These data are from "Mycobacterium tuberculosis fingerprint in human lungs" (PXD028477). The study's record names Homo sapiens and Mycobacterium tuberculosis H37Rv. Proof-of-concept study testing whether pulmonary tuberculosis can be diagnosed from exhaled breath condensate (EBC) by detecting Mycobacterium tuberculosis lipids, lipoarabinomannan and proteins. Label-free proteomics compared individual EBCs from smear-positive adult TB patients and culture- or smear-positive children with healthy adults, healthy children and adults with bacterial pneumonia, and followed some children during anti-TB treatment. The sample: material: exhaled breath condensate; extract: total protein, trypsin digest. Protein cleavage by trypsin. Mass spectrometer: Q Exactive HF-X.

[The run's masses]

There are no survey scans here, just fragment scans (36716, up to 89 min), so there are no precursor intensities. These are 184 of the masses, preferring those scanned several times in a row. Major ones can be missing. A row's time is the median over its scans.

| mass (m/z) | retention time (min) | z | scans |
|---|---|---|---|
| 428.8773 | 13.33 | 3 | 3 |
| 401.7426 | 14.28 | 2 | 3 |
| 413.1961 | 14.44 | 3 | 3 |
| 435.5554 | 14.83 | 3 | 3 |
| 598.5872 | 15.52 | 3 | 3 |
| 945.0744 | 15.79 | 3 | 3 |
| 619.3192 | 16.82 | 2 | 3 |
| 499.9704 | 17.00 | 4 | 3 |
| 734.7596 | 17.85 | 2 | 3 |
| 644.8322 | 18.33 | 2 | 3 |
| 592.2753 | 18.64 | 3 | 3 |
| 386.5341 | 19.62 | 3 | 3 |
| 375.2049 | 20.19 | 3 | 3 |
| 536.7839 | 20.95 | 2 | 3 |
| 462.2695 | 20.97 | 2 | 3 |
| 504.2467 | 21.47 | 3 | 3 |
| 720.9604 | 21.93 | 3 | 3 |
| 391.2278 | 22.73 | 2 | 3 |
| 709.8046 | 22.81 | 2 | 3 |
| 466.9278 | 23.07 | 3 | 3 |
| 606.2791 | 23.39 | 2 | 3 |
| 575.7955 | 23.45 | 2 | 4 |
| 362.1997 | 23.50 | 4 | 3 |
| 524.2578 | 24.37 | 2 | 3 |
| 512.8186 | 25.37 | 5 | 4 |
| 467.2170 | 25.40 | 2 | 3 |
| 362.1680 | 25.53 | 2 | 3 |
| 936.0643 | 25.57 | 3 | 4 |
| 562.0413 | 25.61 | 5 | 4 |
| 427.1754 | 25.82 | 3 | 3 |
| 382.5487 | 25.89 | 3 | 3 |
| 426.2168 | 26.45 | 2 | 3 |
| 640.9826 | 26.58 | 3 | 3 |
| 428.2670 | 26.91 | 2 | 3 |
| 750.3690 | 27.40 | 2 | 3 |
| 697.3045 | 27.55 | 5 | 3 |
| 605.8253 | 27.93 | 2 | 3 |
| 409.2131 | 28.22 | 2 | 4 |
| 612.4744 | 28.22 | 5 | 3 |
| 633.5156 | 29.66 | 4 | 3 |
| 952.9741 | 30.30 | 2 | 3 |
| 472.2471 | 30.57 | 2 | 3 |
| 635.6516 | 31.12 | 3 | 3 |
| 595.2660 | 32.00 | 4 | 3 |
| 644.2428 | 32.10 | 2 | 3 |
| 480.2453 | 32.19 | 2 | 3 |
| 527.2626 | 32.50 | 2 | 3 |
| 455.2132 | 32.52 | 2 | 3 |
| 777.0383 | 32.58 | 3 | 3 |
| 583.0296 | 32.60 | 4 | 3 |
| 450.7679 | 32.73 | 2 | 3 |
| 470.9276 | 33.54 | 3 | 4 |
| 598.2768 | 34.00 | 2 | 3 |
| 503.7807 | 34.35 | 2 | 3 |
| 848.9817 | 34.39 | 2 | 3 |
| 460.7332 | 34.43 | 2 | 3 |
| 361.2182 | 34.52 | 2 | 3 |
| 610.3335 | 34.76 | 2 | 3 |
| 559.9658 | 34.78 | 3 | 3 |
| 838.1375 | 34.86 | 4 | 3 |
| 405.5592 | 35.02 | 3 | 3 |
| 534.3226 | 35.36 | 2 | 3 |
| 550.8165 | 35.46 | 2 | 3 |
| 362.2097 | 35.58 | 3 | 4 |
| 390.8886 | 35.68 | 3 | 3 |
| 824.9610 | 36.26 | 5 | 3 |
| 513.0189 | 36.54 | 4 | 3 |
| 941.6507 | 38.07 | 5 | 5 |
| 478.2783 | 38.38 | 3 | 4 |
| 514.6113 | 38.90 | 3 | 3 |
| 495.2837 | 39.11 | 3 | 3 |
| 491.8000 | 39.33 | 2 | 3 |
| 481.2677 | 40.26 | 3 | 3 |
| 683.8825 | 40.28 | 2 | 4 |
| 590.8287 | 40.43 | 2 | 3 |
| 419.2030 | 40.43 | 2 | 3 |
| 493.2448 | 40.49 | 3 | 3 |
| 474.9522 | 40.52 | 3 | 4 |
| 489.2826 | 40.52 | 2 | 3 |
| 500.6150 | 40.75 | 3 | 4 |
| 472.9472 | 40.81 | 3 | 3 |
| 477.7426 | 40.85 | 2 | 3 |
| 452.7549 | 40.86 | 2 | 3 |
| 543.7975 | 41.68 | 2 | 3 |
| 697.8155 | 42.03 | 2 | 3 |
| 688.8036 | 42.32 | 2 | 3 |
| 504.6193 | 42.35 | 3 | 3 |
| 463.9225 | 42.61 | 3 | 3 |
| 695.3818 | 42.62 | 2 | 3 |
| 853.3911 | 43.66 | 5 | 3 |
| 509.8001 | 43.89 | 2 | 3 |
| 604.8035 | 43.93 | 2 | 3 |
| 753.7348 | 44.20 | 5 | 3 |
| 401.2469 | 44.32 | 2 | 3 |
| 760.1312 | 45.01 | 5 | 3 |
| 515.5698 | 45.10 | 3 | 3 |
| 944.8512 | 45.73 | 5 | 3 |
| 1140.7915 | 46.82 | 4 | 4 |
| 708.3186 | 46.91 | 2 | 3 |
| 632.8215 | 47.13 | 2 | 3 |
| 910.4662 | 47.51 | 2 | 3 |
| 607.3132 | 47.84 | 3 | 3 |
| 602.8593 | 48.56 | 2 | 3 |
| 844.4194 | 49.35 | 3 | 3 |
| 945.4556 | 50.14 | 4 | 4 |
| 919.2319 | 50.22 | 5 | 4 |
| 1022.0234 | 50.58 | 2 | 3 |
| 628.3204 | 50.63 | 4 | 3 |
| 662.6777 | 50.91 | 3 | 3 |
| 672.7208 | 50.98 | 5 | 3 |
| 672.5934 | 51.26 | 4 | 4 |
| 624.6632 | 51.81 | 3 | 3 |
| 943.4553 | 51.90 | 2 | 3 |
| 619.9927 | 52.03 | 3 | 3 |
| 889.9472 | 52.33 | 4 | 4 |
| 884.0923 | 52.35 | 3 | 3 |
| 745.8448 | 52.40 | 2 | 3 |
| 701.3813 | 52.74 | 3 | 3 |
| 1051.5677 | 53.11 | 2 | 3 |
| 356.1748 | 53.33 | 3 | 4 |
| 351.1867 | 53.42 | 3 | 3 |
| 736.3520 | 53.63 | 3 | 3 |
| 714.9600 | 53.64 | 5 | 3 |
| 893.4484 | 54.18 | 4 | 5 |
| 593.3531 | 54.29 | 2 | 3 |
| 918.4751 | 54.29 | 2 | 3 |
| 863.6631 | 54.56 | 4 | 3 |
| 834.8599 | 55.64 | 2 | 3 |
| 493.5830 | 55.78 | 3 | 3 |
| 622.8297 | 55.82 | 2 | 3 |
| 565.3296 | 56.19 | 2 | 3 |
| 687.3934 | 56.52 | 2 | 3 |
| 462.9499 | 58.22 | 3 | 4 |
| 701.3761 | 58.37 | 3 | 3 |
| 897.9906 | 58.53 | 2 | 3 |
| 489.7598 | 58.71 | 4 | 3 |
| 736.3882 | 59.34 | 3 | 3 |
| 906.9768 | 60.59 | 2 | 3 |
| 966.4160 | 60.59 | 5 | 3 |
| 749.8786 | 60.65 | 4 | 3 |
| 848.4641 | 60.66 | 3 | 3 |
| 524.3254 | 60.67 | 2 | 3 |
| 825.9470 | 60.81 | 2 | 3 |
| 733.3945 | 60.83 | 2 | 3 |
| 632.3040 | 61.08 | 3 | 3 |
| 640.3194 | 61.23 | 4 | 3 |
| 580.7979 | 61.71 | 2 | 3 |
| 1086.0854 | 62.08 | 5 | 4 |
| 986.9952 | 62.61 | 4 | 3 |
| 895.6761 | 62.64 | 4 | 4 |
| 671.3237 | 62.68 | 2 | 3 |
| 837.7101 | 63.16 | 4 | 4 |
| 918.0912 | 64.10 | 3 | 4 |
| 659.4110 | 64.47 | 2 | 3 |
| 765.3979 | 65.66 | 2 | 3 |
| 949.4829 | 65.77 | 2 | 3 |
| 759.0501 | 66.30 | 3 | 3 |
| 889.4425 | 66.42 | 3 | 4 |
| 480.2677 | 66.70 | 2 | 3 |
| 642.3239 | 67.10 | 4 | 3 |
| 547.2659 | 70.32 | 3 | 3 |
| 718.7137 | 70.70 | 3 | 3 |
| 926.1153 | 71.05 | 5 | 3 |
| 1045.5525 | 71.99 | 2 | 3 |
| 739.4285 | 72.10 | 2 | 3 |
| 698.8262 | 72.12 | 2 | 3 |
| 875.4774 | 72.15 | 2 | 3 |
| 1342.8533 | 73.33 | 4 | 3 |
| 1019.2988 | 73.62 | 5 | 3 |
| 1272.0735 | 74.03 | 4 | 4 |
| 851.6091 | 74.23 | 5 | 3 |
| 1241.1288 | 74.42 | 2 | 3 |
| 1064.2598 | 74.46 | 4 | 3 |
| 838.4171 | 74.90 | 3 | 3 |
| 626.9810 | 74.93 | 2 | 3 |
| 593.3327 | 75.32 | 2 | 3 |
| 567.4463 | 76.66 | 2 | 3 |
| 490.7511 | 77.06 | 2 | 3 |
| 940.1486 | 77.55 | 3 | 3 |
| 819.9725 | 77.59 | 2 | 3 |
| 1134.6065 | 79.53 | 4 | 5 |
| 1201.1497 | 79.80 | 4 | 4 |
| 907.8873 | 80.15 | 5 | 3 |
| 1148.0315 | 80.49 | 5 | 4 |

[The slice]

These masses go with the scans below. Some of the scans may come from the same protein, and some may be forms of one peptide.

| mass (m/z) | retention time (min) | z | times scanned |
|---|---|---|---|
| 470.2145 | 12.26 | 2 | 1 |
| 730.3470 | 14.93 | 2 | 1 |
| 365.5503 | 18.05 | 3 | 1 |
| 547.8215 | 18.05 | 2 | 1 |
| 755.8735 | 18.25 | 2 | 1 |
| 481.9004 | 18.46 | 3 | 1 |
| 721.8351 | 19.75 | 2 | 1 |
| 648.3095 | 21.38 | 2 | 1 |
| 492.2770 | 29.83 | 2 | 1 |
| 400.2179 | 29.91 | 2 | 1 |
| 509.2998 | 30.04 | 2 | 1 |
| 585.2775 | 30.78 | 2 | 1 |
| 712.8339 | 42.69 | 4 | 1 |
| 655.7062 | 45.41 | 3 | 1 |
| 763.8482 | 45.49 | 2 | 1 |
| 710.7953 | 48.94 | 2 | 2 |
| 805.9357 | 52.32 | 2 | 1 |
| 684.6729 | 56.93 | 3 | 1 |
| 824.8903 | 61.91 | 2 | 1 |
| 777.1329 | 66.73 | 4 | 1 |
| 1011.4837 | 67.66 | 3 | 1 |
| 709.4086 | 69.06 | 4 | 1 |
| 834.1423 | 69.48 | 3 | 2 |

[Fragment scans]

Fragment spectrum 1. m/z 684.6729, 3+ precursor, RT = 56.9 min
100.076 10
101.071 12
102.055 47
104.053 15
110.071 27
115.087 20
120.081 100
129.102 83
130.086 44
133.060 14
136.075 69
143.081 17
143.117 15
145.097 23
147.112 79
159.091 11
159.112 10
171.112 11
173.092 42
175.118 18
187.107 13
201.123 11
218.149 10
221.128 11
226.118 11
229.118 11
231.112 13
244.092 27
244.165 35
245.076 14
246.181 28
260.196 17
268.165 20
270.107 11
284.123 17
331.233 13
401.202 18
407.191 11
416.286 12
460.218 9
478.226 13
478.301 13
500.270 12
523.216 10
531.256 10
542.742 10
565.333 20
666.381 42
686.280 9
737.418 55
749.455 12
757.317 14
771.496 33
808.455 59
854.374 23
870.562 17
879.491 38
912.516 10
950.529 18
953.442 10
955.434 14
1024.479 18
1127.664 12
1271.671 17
Call: ATLDVDEAGTEAAAATSFAIK
Conf.: 99%
Lower-ranked matches: none
Peak assignments:
120.081	imm F
129.102	y1-H2O
147.112	y1
808.455	y8
737.418	y7
102.055	imm E
130.086	y1-NH3
173.092	b2
666.381	y6
879.491	y9
145.097	a2
565.333	y5
115.087	int AA-CO
268.165	b3-H2O
401.202	b4
950.529	y10
260.196	y2
143.081	int AA
955.434	b10-H2O
245.076	int DE
331.233	y3
478.301	y4
500.270	b5
201.123	int LD-CO
229.118	int LD
407.191	int ATSF

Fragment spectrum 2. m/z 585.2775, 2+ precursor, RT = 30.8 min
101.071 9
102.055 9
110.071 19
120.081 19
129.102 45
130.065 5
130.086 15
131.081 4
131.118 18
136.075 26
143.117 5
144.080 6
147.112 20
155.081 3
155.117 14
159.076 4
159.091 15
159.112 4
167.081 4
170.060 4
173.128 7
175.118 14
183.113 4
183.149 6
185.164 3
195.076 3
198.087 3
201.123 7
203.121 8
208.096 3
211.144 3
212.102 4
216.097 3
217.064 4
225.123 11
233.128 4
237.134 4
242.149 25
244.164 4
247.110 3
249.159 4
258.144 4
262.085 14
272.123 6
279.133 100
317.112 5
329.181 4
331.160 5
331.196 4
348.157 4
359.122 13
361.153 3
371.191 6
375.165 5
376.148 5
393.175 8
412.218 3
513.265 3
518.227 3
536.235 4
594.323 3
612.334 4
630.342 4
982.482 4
Call: LQSTTVM[+15.9949]NPY
Conf.: 99%
Lower-ranked matches: none
Peak assignments:
279.133	y2
136.075	imm Y
242.149	b2
225.123	b2-NH3
101.071	imm Q
393.175	y3
375.165	y3-H2O
376.148	y3-NH3
630.342	b6
329.181	b3
612.334	b6-H2O
348.157	int TVM[+15.9949]
361.153	int VM[+15.9949]N
412.218	b4-H2O
513.265	b5-H2O

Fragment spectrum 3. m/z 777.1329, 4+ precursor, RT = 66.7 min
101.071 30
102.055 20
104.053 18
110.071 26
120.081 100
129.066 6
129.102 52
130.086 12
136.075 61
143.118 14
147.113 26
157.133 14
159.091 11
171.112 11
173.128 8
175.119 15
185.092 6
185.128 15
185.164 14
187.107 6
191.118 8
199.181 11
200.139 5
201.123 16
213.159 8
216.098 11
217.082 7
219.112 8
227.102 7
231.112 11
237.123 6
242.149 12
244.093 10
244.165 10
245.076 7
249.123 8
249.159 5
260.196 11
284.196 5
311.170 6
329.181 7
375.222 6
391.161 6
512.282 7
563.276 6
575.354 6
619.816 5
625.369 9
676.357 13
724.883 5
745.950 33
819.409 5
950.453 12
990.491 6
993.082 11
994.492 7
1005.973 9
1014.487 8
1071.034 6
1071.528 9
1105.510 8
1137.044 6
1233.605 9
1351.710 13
Call: LSQLQTYMIQFDQYIKDSYDLHDLK
Conf.: 99%
Lower-ranked matches: none
Peak assignments:
120.081	imm F
136.075	imm Y
129.102	y1-H2O
101.071	imm Q
110.071	imm H
147.113	y1
104.053	imm M
201.123	b2
950.453	y15++
130.086	y1-NH3
242.149	int QL
260.196	y2
216.098	int SQ
244.093	int DQ
1071.528	y17++ isotope
1233.605	y10
1005.973	y16-NH3++
625.369	y5
173.128	a2
1105.510	y9
1014.487	y16++
329.181	b3
512.282	y4
1071.034	y17++
375.222	y3
391.161	int QFD
990.491	y8
311.170	b3-H2O
819.409	y13++

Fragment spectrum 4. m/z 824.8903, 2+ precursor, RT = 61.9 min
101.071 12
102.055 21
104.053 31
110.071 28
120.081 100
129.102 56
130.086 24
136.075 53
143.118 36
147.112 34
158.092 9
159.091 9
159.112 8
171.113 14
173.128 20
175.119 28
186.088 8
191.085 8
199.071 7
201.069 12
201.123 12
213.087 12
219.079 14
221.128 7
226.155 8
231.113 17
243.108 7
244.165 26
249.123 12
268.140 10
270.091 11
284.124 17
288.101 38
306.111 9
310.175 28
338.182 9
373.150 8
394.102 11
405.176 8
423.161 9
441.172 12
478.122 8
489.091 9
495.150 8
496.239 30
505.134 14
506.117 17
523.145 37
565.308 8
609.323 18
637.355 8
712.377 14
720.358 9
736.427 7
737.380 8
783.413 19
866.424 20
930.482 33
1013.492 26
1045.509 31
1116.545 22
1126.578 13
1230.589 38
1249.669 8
Call: MSSINADFAFNLYR
Conf.: 99%
Lower-ranked matches: none
Peak assignments:
120.081	imm F
136.075	imm Y
1230.589	y10
288.101	b3-H2O
930.482	y7
104.053	imm M
1045.509	y8
175.119	y1
1116.545	y9
783.413	y6
712.377	y5
219.079	b2
201.069	b2-H2O
338.182	y2
306.111	b3
158.092	y1-NH3
565.308	y4
191.085	a2
405.176	int ADFA

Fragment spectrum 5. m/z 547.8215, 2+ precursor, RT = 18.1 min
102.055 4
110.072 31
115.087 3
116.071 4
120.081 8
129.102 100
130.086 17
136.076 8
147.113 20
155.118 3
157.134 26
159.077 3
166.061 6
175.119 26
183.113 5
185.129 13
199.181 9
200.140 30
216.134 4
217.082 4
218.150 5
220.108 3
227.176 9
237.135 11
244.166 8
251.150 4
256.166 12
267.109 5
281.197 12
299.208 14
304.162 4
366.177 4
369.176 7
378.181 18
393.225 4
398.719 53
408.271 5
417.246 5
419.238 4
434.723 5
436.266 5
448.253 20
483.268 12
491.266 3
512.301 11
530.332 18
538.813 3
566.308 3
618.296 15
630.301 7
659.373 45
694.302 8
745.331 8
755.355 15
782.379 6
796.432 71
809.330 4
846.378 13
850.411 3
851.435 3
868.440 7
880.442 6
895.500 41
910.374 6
Call: AKVHELIER
Conf.: 99%
Lower-ranked matches: none
Peak assignments:
796.432	y6
398.719	y6++
659.373	y5
895.500	y7
110.072	imm H
200.140	b2
175.119	y1
448.253	y7++
530.332	y4
299.208	b3
281.197	b3-H2O
512.301	y8++
237.135	int VH
227.176	int LI
199.181	int LI-CO
267.109	int HE
417.246	y3
183.113	b2-NH3
408.271	a4
436.266	b4
102.055	imm E
419.238	b4-NH3
366.177	int VHE
304.162	y2
538.813	parent-H2O++

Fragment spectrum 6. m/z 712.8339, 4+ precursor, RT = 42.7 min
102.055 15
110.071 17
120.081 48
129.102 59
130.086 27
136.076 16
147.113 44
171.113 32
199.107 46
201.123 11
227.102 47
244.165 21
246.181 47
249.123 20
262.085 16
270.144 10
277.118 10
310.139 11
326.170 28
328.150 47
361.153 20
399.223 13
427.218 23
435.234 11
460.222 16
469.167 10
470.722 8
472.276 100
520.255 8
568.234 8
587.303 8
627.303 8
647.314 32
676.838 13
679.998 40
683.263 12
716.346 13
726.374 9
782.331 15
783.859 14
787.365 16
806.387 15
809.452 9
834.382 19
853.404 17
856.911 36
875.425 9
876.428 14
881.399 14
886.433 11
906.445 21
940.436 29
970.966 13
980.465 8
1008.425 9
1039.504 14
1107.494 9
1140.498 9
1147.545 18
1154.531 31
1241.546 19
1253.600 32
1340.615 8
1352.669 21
Call: TPEVTC[+57.0215]VVVDVSHEDPEVQFNWYV
Conf.: 90%
Lower-ranked matches: none
Peak assignments:
120.081	imm F
328.150	b3
199.107	b2
171.113	a2
326.170	int PEV
427.218	b4
361.153	int VTC[+57.0215]
834.382	b15++
110.071	imm H
136.076	imm Y
460.222	int VTC[+57.0215]V
787.365	b7
102.055	imm E
399.223	a4
886.433	b8
310.139	b3-H2O
469.167	int SHED

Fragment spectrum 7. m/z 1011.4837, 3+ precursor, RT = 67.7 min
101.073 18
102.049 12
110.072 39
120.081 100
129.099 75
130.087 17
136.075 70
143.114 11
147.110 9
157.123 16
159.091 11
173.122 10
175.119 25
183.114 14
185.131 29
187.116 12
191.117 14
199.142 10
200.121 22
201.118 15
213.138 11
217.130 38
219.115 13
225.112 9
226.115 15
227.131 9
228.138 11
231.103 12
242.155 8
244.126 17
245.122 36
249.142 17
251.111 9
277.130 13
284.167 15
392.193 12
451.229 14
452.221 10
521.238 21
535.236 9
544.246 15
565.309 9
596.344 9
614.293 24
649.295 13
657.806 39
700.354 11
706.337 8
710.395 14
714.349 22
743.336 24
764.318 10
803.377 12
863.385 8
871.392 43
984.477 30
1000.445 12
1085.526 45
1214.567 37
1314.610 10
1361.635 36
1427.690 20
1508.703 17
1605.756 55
Call: YDKNQDVHSINLPFFETLQEYFER
Conf.: 99%
Lower-ranked matches: none
Peak assignments:
120.081	imm F
136.075	imm Y
1605.756	y12
1085.526	y8
871.392	y6
657.806	b11++
110.072	imm H
1214.567	y9
1361.635	y10
984.477	y7
175.119	y1
614.293	y4
743.336	y5
714.349	b12++
521.238	b4
1427.690	b12
1508.703	y11
226.115	y3++
544.246	b9++
451.229	y3
649.295	b5
392.193	int PFF
1000.445	b8
803.377	y12++
1314.610	b11
764.318	b6
452.221	int HSIN
535.236	b9-H2O++
863.385	b7

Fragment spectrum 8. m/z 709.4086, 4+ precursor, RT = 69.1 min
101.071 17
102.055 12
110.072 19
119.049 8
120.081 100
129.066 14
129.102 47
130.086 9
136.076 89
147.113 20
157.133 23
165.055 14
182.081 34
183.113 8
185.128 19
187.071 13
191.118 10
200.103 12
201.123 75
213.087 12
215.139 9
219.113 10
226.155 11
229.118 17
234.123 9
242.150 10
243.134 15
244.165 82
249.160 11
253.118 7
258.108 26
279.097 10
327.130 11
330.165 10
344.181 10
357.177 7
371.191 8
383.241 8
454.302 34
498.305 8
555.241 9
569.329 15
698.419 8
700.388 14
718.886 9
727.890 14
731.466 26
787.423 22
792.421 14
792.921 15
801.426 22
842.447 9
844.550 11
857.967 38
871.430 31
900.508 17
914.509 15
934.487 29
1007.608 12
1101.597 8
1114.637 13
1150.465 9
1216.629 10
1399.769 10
Call: RLIDLSIQNYHTFLIYITELLKK
Conf.: 90%
Lower-ranked matches: none
Peak assignments:
120.081	imm F
136.076	imm Y
129.102	y1-H2O
857.967	b14++
731.466	y6
801.426	b13++
147.113	y1
110.072	imm H
101.071	imm Q
914.509	b15++
792.921	b13-H2O++ isotope
727.890	b12++
792.421	b13-H2O++
102.055	imm E
1007.608	y8
844.550	y7
344.181	int ITE
130.086	y1-NH3
718.886	b12-H2O++
698.419	b6
498.305	b4
Likely also present: VGLSGMAIADVTLLSGFHALR/3 at m/z 710.06, with y6 700.388, y7 787.423, y8 900.508, y10 1114.637, y13 1399.769

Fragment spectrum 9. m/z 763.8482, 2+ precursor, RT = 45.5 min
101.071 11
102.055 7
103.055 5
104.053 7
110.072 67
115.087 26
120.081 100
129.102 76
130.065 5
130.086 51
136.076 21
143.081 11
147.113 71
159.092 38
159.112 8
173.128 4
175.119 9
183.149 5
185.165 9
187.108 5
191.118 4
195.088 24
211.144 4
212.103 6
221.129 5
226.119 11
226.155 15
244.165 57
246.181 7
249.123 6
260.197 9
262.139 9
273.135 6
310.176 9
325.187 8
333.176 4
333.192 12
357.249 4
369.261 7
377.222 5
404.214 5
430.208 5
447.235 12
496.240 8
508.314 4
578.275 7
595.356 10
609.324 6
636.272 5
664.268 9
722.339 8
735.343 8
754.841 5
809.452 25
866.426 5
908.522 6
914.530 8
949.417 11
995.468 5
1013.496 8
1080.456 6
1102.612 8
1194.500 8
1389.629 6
Call: HGTDD[-18.0106]GVVWMNWK
Conf.: 35%
Lower-ranked matches: HGTD[-18.0106]DGVVWMNWK, 35%; HGT[-18.0106]DDGVVWMNWK, 20%
Positional isomers that this scan does not fully resolve.
Peak assignments (first sequence):
129.102	y1-H2O
147.113	y1
110.072	imm H
130.086	y1-NH3
159.092	imm W
195.088	b2
333.192	y2
447.235	y3
949.417	b9
664.268	b7
1194.500	b11
578.275	y4
104.053	imm M
1080.456	b10
1389.629	y12
430.208	y3-NH3
636.272	a7
754.841	parent-H2O++

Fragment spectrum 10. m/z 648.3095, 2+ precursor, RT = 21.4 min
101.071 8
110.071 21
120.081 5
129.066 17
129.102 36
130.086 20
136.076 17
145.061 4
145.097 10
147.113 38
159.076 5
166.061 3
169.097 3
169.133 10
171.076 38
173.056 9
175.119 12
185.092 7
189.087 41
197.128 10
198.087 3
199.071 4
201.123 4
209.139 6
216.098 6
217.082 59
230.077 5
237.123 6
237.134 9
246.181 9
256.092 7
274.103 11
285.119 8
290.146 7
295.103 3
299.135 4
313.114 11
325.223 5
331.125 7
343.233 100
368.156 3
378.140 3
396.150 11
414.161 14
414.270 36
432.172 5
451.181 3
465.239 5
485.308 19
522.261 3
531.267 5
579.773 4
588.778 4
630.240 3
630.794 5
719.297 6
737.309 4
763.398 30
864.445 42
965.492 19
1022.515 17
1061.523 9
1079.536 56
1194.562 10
Call: TDGGTTDYAAPVK
Conf.: 99%
Lower-ranked matches: none
Peak assignments:
343.233	y3
217.082	b2
1079.536	y11
864.445	y8
189.087	a2
147.113	y1
414.270	y4
129.102	y1-H2O
763.398	y7
130.086	y1-NH3
965.492	y9
485.308	y5
136.076	imm Y
1022.515	y10
414.161	b5-H2O
274.103	b3
313.114	b4-H2O
197.128	int PV
1194.562	y12
169.133	int PV-CO
173.056	int DG
1061.523	y11-H2O
246.181	y2
256.092	b3-H2O
331.125	b4
216.098	int GGT
432.172	b5
230.077	int DGG
325.223	y3-H2O
531.267	y11-H2O++
159.076	int GT
145.061	int DG-CO
588.778	y12-H2O++
199.071	b2-H2O
169.097	int AP
198.087	int GGT-H2O
451.181	int TDYA
630.240	b7-H2O

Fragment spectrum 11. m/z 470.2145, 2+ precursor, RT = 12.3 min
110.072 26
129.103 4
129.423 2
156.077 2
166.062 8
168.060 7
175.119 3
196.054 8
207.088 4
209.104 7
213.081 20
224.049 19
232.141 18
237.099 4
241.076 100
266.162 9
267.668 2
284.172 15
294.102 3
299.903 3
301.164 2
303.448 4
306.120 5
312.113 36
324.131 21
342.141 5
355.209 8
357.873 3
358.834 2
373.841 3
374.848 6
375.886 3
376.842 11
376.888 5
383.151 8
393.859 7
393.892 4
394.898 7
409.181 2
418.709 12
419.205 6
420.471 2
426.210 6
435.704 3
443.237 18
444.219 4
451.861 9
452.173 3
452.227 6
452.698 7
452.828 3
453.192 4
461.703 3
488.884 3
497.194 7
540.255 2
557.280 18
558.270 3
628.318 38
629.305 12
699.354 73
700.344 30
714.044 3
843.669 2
Call: CHAANPNGR
Conf.: 99%
Lower-ranked matches: none
Peak assignments:
241.076	b2
699.354	y7
628.318	y6
312.113	b3
110.072	imm H
213.081	a2
232.141	y2
557.280	y5
443.237	y4
418.709	y8++
383.151	b4
497.194	b5
209.104	int HA
426.210	y4-NH3
175.119	y1
461.703	parent-NH3++
294.102	b3-H2O
540.255	y5-NH3

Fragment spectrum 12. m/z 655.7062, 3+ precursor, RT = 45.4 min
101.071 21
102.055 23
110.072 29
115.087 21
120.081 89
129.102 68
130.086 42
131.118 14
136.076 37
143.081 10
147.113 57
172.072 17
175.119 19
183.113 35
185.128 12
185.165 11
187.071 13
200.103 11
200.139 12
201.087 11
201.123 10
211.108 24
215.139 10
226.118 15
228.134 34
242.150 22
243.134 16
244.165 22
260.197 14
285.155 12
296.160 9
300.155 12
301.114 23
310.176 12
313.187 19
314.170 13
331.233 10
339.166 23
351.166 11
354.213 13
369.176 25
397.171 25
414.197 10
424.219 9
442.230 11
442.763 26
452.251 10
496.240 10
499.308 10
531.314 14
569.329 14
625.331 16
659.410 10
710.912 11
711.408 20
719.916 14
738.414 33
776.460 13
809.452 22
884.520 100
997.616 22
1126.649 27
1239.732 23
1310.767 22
Call: LNGEIQALELPQKAEALK
Conf.: 99%
Lower-ranked matches: none
Peak assignments:
884.520	y8
129.102	y1-H2O
147.113	y1
130.086	y1-NH3
228.134	b2
1126.649	y10
442.763	y8++
397.171	b4-NH3
211.108	b2-NH3
301.114	int NGE
102.055	imm E
1239.732	y11
242.150	int IQ
1310.767	y12
101.071	imm Q
711.408	y13-NH3++
313.187	int IQA
172.072	int NG
243.134	int EI
625.331	int PQKAEA
226.118	int PQ
260.197	y2
531.314	y5
719.916	y13++
314.170	int ALE
354.213	int PQK
776.460	y14++
187.071	int GE
200.139	a2
285.155	b3
185.128	int AL
300.155	int GEI
200.103	int QA
710.912	y13-H2O++
201.087	int AE
442.230	int EIQA
659.410	y6
414.197	b4
215.139	int EI-CO
331.233	y3
499.308	y9++
296.160	int ALE-H2O

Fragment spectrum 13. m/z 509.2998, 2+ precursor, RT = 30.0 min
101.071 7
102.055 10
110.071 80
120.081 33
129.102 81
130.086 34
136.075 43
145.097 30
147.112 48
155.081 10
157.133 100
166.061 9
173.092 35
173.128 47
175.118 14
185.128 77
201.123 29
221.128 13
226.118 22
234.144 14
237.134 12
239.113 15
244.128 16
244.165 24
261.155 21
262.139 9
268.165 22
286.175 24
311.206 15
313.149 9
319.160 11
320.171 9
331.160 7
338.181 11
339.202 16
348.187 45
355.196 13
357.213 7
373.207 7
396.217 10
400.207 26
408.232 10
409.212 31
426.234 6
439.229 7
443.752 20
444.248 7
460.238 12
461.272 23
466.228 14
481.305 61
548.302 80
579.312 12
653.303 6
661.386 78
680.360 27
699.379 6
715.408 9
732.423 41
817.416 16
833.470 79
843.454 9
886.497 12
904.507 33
Call: LATALSLSNK
Conf.: 99%
Lower-ranked matches: none
Peak assignments:
157.133	a2
129.102	y1-H2O
548.302	y5
833.470	y8
661.386	y6
185.128	b2
147.112	y1
173.128	int LS-CO
348.187	y3
732.423	y7
173.092	int AT
130.086	y1-NH3
904.507	y9
145.097	int AT-CO
201.123	int LS
286.175	b3
461.272	y4
268.165	b3-H2O
261.155	y2
443.752	y9-H2O++
339.202	b4-H2O
244.128	y2-NH3
886.497	y9-H2O
155.081	int AT-H2O
408.232	y8-H2O++
444.248	y4-NH3
331.160	y3-NH3
357.213	b4
373.207	int TALS

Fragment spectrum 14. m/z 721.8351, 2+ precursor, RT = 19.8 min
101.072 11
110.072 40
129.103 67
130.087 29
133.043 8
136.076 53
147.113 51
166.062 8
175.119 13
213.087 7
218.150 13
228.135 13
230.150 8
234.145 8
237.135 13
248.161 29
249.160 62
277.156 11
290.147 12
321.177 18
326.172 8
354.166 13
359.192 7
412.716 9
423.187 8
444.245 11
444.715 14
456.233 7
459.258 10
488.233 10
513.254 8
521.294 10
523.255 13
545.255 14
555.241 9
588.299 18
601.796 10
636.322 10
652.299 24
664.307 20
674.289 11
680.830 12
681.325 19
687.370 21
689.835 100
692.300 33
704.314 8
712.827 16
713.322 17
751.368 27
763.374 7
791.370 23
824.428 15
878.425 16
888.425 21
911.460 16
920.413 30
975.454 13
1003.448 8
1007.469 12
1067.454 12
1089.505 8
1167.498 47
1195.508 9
Call: [-17.0265]-QEINSHVEM[+15.9949]QTK
Conf.: 99%
Lower-ranked matches: none
Peak assignments:
689.835	parent-CH4SO++
129.103	y1-H2O
147.113	y1
110.072	imm H
692.300	b6
920.413	b8
248.161	y2
130.087	y1-NH3
751.368	y6
652.299	y5
791.370	b7
687.370	y6-CH4SO
888.425	y7
664.307	a6
588.299	y5-CH4SO
713.322	parent-NH3++
911.460	y8-CH4SO
712.827	parent-H2O++
824.428	y7-CH4SO
444.715	y7++
545.255	y9++
523.255	y4
237.135	int HV
228.135	int IN
975.454	y8
354.166	b3
1067.454	b9
101.072	imm Q
674.289	b6-H2O
459.258	y4-CH4SO
488.233	y8++
601.796	y10++
1195.508	b10
555.241	b5
412.716	y7-CH4SO++
1003.448	b9-CH4SO
1089.505	y9
230.150	y2-H2O
326.172	a3
513.254	y9-CH4SO++
456.233	y8-CH4SO++
763.374	a7
359.192	y3-NH3
213.087	a2
Likely also present: YIC[+57.0215]ENQDSISSK/2 at m/z 722.32, with y2 234.145, b2 277.156, y3 321.177, y5 521.294, y6 636.322, y8 878.425, y9 1007.469, y10 1167.498

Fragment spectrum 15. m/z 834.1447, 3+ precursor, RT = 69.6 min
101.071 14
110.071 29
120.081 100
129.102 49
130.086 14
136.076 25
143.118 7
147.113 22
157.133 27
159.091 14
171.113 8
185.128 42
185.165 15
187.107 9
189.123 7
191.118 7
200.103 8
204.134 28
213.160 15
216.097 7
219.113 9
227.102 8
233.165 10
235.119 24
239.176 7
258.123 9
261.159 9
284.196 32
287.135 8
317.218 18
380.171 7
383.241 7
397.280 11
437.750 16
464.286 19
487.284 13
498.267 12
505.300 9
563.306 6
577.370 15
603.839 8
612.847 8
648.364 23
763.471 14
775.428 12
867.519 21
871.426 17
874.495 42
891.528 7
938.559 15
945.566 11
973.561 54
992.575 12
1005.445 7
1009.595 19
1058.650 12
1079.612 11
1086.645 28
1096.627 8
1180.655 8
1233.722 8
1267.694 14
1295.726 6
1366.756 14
Call: FNRPFLVVIFSTSTQSVLFLGK
Conf.: 90%
Lower-ranked matches: none
Peak assignments:
120.081	imm F
973.561	b8
129.102	y1-H2O
874.495	b7
1086.645	b9
204.134	y2
147.113	y1
464.286	y4
317.218	y3
437.750	b7++
213.160	int LV
185.165	int LV-CO
577.370	y5
763.471	y7
101.071	imm Q
130.086	y1-NH3
1267.694	y12
487.284	b8++
992.575	y9
1058.650	a9
775.428	b6
1079.612	y10
945.566	a8
233.165	int FL-CO
261.159	int FL
187.107	y2-NH3
1180.655	y11
171.113	int LG
1233.722	b10
891.528	y8
216.097	int QS
143.118	int LG-CO

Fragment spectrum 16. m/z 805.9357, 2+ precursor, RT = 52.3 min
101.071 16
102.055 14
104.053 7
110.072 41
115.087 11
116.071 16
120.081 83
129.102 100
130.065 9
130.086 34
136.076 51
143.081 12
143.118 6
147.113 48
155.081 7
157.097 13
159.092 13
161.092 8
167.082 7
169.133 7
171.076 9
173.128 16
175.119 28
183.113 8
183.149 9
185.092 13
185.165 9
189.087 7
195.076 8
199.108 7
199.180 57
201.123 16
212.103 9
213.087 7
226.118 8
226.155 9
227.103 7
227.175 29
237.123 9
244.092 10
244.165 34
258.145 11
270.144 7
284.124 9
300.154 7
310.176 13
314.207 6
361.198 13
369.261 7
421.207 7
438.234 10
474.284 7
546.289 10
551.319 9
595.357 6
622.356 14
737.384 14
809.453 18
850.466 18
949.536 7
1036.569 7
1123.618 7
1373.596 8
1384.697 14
Call: LLSSSSSVIDALQYK
Conf.: 99%
Lower-ranked matches: none
Peak assignments:
129.102	y1-H2O
199.180	a2
136.076	imm Y
147.113	y1
130.086	y1-NH3
227.175	b2
850.466	y7
101.071	imm Q
622.356	y5
1384.697	y13
737.384	y6
310.176	y2
438.234	y3
551.319	y4
421.207	y3-NH3
1036.569	y9
949.536	y8
300.154	int IDA
314.207	b3

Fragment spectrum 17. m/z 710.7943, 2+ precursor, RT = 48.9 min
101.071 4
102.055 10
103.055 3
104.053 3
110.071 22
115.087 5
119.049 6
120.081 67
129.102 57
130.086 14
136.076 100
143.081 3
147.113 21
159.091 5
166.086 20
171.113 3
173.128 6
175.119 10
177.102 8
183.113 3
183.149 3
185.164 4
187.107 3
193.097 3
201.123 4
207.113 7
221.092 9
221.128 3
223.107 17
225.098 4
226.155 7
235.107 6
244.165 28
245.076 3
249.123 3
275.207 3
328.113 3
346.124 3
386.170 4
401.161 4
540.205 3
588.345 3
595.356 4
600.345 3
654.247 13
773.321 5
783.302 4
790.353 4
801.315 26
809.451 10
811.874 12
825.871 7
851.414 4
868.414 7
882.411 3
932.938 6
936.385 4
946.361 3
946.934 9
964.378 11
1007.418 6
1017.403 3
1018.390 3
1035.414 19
Call: HSGEENFYAYGF
Conf.: 99%
Lower-ranked matches: none
Peak assignments:
136.076	imm Y
120.081	imm F
801.315	b7
110.071	imm H
166.086	y1
1035.414	b9
223.107	y2
654.247	b6
964.378	b8
102.055	imm E
221.092	int YG
207.113	int YA-CO
235.107	int YA
1007.418	a9
773.321	a7
936.385	a8
225.098	b2
401.161	b7++
783.302	b7-H2O
386.170	y3
540.205	b5
193.097	int YG-CO
1018.390	b9-NH3
1017.403	b9-H2O
946.361	b8-H2O

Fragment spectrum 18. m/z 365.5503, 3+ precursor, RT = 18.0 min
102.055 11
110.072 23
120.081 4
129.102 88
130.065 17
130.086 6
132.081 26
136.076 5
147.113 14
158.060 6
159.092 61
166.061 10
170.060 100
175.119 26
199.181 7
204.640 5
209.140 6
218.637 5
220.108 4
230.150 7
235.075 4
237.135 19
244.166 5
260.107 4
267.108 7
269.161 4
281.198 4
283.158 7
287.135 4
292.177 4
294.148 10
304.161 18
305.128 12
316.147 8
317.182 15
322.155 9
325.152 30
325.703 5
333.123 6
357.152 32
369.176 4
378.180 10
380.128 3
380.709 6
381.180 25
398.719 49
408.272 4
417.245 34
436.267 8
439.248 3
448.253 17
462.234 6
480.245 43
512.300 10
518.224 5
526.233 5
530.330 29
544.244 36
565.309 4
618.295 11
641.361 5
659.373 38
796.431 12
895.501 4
The same neutral mass as scan 5, in a different charge state and at about the same time. Shared peaks include that scan's y3, y4, y5, y6, y6++, y7, y7++ and y8++.
Call: AKVHELIER
Conf.: 99%
Lower-ranked matches: none
Peak assignments:
398.719	y6++
659.373	y5
417.245	y3
530.330	y4
175.119	y1
110.072	imm H
304.161	y2
448.253	y7++
796.431	y6
102.055	imm E
512.300	y8++
436.267	b4
283.158	b5++
218.637	b4++
641.361	y5-H2O
565.309	b5
408.272	a4
287.135	y2-NH3
895.501	y7
281.198	b3-H2O
439.248	y7-H2O++

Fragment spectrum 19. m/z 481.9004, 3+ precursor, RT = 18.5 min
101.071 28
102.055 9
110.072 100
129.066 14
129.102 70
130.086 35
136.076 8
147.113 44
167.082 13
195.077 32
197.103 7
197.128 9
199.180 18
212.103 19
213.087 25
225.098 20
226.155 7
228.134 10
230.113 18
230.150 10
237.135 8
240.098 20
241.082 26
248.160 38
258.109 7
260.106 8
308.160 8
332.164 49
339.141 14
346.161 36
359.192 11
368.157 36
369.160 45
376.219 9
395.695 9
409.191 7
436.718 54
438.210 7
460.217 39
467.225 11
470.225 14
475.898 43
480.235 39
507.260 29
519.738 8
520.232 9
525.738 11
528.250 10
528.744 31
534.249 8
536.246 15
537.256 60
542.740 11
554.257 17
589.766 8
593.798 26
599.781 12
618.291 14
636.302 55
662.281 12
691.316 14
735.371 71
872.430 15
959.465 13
Call: QEINSHVEMQTK
Conf.: 99%
Lower-ranked matches: none
Peak assignments:
110.072	imm H
735.371	y6
129.102	y1-H2O
537.256	y9++
636.302	y5
436.718	y7++
147.113	y1
475.898	parent-H2O+++
460.217	b8-H2O++
480.235	y8++
248.160	y2
346.161	b6-H2O++
130.086	y1-NH3
528.744	y9-NH3++
507.260	y4
101.071	a1
241.082	b2-NH3
593.798	y10++
240.098	b2-H2O
225.098	int SH
230.113	a2
554.257	b5-H2O
872.430	y7
339.141	int NSH
691.316	b6-H2O
618.291	y5-H2O
959.465	y8
467.225	b4-H2O
359.192	y3-NH3
525.738	b9-H2O++
528.250	y9-H2O++
230.150	y2-H2O
228.134	int IN
102.055	imm E
395.695	b7-H2O++
376.219	y3
260.106	int MQ
589.766	b10-H2O++
237.135	int HV
258.109	b2
438.210	int NSHV
197.103	int SH-CO

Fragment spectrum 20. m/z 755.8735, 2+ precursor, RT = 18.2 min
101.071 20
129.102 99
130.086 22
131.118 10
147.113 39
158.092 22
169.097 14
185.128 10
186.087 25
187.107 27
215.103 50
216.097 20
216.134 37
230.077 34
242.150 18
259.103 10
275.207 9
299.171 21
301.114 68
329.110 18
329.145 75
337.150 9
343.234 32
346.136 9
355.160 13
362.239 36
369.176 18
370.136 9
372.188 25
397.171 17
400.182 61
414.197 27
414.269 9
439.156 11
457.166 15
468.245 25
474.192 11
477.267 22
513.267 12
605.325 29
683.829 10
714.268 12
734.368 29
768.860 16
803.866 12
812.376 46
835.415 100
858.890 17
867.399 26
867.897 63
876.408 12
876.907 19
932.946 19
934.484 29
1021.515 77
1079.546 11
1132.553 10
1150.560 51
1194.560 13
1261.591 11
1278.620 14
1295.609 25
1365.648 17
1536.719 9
Relative to scan 10, this peptide measures about 215.13 Da heavier. Shared peaks include scan 10's y1, y3, y4, y11 and y12.
Call: SKTDGGTTDYAAPVK
Conf.: 90%
Lower-ranked matches: none
Peak assignments:
129.102	y1-H2O
147.113	y1
216.134	b2
343.234	y3
414.197	b4-H2O
1295.609	y13
130.086	y1-NH3
299.171	b3-H2O
1194.560	y12
1079.546	y11
414.269	y4

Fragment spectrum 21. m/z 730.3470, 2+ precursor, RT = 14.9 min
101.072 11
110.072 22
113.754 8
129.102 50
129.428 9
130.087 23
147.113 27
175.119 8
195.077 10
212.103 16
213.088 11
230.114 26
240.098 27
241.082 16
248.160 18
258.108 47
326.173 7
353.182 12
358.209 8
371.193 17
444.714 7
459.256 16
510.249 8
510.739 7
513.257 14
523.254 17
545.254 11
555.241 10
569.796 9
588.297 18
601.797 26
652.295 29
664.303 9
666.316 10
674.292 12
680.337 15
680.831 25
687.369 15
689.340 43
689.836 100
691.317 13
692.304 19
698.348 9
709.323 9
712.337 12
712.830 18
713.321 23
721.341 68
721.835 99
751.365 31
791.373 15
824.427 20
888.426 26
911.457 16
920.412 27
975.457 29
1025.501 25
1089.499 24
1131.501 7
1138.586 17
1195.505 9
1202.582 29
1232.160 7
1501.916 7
Relative to scan 19, this peptide measures about 16.00 Da heavier. Recurring here: that scan's b2, y1 and y2. Shifted by that mass, divided by the ion's charge: scan 19's y4 to 523.254, y5 to 652.295, y6 to 751.365, y7 to 888.426, y7++ to 444.714.
Call: QEINSHVEM[+15.9949]QTK
Conf.: 99%
Lower-ranked matches: none
Peak assignments:
721.835	parent-NH3++
721.341	parent-H2O++
129.102	y1-H2O
258.108	b2
751.365	y6
652.295	y5
1202.582	y10
975.457	y8
147.113	y1
240.098	b2-H2O
920.412	b8-NH3
888.426	y7
230.114	a2
601.797	y10++
1025.501	y9-CH4SO
1089.499	y9
130.087	y1-NH3
110.072	imm H
824.427	y7-CH4SO
692.304	b6-NH3
588.297	y5-CH4SO
248.160	y2
1138.586	y10-CH4SO
523.254	y4
371.193	b3
911.457	y8-CH4SO
241.082	b2-NH3
459.256	y4-CH4SO
687.369	y6-CH4SO
791.373	b7-NH3
513.257	y9-CH4SO++
691.317	b6-H2O
353.182	b3-H2O
101.072	a1
545.254	y9++
555.241	b5-NH3
666.316	y11++
1195.505	b10-NH3
698.348	parent-CH4SO++
709.323	b6
569.796	y10-CH4SO++
358.209	y3-H2O
444.714	y7++

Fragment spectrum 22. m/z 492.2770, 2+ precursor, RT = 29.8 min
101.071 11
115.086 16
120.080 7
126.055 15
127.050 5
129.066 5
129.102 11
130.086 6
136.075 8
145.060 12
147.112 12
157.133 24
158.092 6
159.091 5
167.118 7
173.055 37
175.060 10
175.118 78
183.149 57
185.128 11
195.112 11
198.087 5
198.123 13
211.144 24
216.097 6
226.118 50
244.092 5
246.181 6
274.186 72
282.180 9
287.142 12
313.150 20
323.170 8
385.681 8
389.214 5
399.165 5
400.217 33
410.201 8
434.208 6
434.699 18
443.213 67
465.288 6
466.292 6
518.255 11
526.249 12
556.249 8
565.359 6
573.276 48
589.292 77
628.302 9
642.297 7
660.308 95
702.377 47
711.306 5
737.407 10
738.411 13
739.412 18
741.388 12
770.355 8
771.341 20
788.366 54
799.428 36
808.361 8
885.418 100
Call: LAPLAEDVR
Conf.: 99%
Lower-ranked matches: none
Peak assignments:
175.118	y1
589.292	y5
274.186	y2
702.377	y6
799.428	y7
400.217	y7++
157.133	a2
526.249	int PLAED
185.128	b2
518.255	y4
282.180	b3
167.118	b2-H2O
158.092	y1-NH3
389.214	y3

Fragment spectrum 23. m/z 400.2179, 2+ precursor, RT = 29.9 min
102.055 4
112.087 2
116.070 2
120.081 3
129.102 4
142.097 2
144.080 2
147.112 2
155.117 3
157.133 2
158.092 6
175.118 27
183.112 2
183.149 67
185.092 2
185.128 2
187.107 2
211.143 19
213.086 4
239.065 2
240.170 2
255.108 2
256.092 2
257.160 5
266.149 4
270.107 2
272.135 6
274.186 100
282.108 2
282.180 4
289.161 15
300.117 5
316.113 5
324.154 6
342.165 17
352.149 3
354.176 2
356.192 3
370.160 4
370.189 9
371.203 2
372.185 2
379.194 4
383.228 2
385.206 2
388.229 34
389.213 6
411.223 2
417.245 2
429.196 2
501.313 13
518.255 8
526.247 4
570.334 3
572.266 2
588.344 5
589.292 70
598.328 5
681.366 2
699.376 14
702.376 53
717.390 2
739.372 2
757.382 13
Relative to scan 22, the neutral mass is about 184.12 Da lighter. Recurring here: scan 22's y1, y2, y3, y4, y5 and y6.
Call: PLAEDVR
Conf.: 99%
Lower-ranked matches: none
Peak assignments:
274.186	y2
589.292	y5
183.149	a2
702.376	y6
175.118	y1
211.143	b2
518.255	y4
389.213	y3
158.092	y1-NH3
316.113	int AED
257.160	y2-NH3
526.247	b5
102.055	imm E
282.180	b3
185.128	int LA
371.203	y3-H2O
112.087	imm R-NH3
372.185	y3-NH3
429.196	int LAED
157.133	int LA-CO
383.228	a4
411.223	b4
572.266	y5-NH3

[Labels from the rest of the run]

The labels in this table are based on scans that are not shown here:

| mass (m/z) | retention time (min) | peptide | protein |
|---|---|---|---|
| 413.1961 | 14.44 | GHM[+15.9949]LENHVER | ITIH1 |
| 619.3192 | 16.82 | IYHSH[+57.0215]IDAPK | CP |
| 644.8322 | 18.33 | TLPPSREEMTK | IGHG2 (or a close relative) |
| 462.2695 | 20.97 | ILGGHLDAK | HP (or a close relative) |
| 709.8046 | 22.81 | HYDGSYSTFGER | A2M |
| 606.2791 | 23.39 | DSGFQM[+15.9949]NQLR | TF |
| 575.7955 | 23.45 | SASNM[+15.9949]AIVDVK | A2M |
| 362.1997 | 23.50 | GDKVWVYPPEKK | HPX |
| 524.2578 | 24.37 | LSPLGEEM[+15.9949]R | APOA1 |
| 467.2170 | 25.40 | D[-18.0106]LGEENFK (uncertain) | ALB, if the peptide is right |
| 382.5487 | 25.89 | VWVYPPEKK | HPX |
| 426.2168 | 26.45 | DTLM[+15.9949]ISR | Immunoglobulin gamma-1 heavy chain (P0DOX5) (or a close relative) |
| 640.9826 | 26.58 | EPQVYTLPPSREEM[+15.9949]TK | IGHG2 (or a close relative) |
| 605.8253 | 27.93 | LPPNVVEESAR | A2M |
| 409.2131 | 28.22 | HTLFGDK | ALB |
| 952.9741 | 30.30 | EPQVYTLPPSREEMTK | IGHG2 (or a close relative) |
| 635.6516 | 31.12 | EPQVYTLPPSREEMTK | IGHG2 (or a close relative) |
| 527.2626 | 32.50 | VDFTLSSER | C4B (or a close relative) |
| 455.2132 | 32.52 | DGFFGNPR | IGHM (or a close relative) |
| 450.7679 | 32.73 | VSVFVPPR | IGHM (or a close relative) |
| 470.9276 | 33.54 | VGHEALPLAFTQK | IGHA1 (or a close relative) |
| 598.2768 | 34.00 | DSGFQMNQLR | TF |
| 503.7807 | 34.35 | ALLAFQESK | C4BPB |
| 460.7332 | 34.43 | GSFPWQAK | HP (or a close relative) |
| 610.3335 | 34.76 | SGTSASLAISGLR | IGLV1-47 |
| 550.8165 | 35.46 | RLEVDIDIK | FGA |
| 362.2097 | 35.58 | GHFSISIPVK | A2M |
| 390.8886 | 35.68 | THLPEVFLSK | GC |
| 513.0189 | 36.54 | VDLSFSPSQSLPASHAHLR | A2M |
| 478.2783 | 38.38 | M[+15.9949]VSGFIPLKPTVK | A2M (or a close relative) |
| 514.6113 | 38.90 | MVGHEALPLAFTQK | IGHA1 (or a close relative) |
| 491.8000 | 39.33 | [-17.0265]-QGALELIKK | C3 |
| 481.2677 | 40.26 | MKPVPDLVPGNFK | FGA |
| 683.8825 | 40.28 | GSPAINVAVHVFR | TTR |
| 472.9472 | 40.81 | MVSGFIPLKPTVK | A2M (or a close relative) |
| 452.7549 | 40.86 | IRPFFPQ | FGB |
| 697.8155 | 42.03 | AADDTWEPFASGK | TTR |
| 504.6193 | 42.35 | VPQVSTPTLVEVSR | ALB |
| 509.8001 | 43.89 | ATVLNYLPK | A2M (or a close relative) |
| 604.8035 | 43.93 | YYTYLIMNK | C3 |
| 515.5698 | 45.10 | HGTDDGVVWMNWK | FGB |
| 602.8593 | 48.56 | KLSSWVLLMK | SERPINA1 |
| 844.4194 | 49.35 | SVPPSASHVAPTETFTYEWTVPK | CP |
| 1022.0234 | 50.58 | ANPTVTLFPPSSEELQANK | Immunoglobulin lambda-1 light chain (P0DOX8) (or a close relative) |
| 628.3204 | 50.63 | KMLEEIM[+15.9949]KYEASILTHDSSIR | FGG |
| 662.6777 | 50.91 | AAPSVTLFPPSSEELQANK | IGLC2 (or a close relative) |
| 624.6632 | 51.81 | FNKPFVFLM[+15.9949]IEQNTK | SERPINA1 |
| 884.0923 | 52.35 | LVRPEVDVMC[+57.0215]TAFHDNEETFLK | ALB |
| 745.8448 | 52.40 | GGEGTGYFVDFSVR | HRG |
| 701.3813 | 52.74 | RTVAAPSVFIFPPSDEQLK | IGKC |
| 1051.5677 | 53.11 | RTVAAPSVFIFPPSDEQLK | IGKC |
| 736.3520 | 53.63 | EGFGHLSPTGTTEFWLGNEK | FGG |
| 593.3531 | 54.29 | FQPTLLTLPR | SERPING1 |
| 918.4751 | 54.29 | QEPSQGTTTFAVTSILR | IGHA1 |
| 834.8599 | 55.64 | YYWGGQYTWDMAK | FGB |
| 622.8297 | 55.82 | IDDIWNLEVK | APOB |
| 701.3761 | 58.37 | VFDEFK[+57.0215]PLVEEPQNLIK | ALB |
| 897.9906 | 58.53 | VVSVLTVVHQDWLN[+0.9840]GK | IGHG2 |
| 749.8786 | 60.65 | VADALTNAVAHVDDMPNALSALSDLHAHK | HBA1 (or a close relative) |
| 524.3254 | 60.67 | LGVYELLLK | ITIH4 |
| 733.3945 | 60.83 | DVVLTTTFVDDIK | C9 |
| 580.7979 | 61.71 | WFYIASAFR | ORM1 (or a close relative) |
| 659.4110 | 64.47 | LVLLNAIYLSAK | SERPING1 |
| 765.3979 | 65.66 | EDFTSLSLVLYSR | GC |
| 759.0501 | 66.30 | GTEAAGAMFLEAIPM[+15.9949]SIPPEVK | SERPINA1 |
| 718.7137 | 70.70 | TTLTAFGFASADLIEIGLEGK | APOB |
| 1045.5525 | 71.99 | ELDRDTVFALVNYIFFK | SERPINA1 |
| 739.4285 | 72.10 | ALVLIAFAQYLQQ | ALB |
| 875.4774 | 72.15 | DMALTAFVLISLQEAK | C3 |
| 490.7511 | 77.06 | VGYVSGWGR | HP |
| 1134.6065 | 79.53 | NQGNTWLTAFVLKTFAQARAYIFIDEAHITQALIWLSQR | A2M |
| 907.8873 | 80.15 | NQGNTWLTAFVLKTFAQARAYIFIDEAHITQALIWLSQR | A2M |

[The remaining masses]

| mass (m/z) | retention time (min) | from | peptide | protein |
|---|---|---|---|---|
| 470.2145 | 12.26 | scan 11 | CHAANPNGR | FGB |
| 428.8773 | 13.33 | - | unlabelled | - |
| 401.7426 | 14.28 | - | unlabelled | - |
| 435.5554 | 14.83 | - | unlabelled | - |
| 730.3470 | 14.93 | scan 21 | QEINSHVEM[+15.9949]QTK | SERPINA7 |
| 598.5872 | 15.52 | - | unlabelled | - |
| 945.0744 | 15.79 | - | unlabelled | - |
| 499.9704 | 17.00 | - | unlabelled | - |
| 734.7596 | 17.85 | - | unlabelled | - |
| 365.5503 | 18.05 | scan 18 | AKVHELIER | APOB |
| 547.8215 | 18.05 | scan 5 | AKVHELIER | APOB |
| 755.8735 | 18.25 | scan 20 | SKTDGGTTDYAAPVK | IGHV3-15 |
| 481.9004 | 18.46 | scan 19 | QEINSHVEMQTK | SERPINA7 |
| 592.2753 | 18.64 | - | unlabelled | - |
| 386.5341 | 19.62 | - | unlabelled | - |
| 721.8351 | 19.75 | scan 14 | [-17.0265]-QEINSHVEM[+15.9949]QTK | SERPINA7 |
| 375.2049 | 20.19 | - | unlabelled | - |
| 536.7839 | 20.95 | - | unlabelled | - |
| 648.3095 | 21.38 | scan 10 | TDGGTTDYAAPVK | IGHV3-15 |
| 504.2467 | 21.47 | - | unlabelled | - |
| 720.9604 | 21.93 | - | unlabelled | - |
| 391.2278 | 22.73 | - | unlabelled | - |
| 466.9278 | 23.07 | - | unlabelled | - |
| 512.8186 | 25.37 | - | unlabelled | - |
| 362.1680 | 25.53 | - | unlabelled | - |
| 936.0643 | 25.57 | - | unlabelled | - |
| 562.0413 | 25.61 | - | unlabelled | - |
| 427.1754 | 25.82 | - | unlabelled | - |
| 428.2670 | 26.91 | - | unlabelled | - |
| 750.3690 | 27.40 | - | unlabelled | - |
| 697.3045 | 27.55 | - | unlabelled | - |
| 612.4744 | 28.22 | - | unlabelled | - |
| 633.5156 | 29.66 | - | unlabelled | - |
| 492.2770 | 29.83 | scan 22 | LAPLAEDVR | APOA4 |
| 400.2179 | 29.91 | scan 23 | PLAEDVR | APOA4 |
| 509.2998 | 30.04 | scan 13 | LATALSLSNK | APOB |
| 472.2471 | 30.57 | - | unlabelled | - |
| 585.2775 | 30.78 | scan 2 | LQSTTVM[+15.9949]NPY | APOB |
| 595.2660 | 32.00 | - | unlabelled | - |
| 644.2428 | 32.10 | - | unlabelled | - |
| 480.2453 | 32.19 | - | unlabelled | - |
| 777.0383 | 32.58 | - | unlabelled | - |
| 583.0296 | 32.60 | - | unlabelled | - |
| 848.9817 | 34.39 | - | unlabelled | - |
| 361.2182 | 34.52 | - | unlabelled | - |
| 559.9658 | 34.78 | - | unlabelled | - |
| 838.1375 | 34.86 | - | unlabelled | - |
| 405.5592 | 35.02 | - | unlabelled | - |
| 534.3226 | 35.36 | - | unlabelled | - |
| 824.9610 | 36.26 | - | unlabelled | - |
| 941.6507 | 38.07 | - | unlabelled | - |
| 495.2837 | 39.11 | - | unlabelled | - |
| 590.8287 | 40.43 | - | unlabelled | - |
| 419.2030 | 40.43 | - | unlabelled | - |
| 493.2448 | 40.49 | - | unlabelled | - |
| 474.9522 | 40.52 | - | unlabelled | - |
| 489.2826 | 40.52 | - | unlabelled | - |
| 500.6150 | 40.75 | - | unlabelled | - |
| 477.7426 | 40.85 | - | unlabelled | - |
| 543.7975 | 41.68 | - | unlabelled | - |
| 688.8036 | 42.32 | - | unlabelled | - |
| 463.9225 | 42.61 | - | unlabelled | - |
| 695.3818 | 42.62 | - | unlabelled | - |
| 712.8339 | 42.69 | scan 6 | TPEVTC[+57.0215]VVVDVSHEDPEVQFNWYV | IGHG2 |
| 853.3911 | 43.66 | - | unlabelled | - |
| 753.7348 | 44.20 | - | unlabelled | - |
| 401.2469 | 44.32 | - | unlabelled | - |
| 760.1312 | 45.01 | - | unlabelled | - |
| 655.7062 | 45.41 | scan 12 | LNGEIQALELPQKAEALK | APOB |
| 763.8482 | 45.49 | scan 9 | HGTDD[-18.0106]GVVWMNWK (site uncertain) | FGB |
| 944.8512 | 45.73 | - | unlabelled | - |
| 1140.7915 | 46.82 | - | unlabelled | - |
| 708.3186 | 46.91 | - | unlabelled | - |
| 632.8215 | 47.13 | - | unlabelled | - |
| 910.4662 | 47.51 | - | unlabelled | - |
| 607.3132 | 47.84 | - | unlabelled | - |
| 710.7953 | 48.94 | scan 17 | HSGEENFYAYGF | C4BPA |
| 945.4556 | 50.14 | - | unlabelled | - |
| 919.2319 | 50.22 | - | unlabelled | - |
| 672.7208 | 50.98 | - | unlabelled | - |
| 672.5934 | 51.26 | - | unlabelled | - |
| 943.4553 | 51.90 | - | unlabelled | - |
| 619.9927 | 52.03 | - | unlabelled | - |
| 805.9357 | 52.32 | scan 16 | LLSSSSSVIDALQYK | APOB |
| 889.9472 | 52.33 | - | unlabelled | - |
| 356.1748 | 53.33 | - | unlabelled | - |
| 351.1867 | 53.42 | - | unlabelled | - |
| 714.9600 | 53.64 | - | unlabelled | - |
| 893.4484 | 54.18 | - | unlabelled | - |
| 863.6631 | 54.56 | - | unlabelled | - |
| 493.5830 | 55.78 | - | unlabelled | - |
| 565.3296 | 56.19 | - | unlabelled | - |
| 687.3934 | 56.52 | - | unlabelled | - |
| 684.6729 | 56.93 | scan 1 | ATLDVDEAGTEAAAATSFAIK | SERPINA4 |
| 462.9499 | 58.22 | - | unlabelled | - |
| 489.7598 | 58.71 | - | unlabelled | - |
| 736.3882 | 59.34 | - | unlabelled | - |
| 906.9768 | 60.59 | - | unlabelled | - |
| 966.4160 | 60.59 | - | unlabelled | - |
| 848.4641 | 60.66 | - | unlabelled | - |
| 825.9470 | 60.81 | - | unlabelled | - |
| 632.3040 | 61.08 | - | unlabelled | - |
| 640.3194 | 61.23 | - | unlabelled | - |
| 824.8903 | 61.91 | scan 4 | MSSINADFAFNLYR | SERPINA7 |
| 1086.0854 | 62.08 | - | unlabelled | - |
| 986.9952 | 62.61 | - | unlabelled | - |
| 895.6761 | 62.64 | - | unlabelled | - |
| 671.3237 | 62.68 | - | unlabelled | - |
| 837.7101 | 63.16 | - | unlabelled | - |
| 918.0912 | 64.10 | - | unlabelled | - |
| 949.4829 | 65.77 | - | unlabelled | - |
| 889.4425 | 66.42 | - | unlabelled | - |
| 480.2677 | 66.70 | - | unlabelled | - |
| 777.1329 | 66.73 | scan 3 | LSQLQTYMIQFDQYIKDSYDLHDLK | APOB |
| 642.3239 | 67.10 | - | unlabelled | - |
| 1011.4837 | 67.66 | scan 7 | YDKNQDVHSINLPFFETLQEYFER | APOB |
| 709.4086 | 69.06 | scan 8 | RLIDLSIQNYHTFLIYITELLKK | APOB |
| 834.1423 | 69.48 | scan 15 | FNRPFLVVIFSTSTQSVLFLGK | SERPINA4 |
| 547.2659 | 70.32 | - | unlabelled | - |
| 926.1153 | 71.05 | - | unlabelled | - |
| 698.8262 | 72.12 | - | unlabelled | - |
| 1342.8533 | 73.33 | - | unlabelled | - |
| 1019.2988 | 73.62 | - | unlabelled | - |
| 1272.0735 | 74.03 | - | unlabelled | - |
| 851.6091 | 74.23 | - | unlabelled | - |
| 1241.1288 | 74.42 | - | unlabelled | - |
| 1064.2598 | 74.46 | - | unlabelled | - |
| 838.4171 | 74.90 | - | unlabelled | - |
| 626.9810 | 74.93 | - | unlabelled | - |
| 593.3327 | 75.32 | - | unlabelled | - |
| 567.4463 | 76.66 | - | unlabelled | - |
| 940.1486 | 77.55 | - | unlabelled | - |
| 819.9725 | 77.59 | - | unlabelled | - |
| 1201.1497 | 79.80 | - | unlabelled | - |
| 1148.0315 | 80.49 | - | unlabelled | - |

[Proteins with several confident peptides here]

- Scans 1 and 15: 2 peptides of Kallistatin (SERPINA4, P29622). These scans cover residues 366-386 and 399-420 of its 427 residues.
- Scans 2, 3, 5, 7, 8, 12, 13, 16 and 18: 8 peptides of Apolipoprotein B-100 (APOB, P04114). These scans cover residues 2060-2083, 2171-2195, 2339-2347, 2450-2467, 3366-3380, 3395-3404 and 4519-4551 of its 4563 residues.
- Scans 4, 14, 19 and 21: 2 peptides of Thyroxine-binding globulin (SERPINA7, P05543). These scans cover residues 42-55 and 171-182 of its 415 residues.
- Scans 9 and 11: 2 peptides of Fibrinogen beta chain (FGB, P02675). These scans cover residues 437-445 and 459-471 of its 491 residues.
- Scans 10 and 20: 2 peptides of Immunoglobulin heavy variable 3-15 (IGHV3-15, A0A0B4J1V0). These scans cover residues 72-86 of its 119 residues.
- Scans 22 and 23: 2 peptides of Apolipoprotein A-IV (APOA4, P06727). These scans cover residues 267-275 of its 396 residues.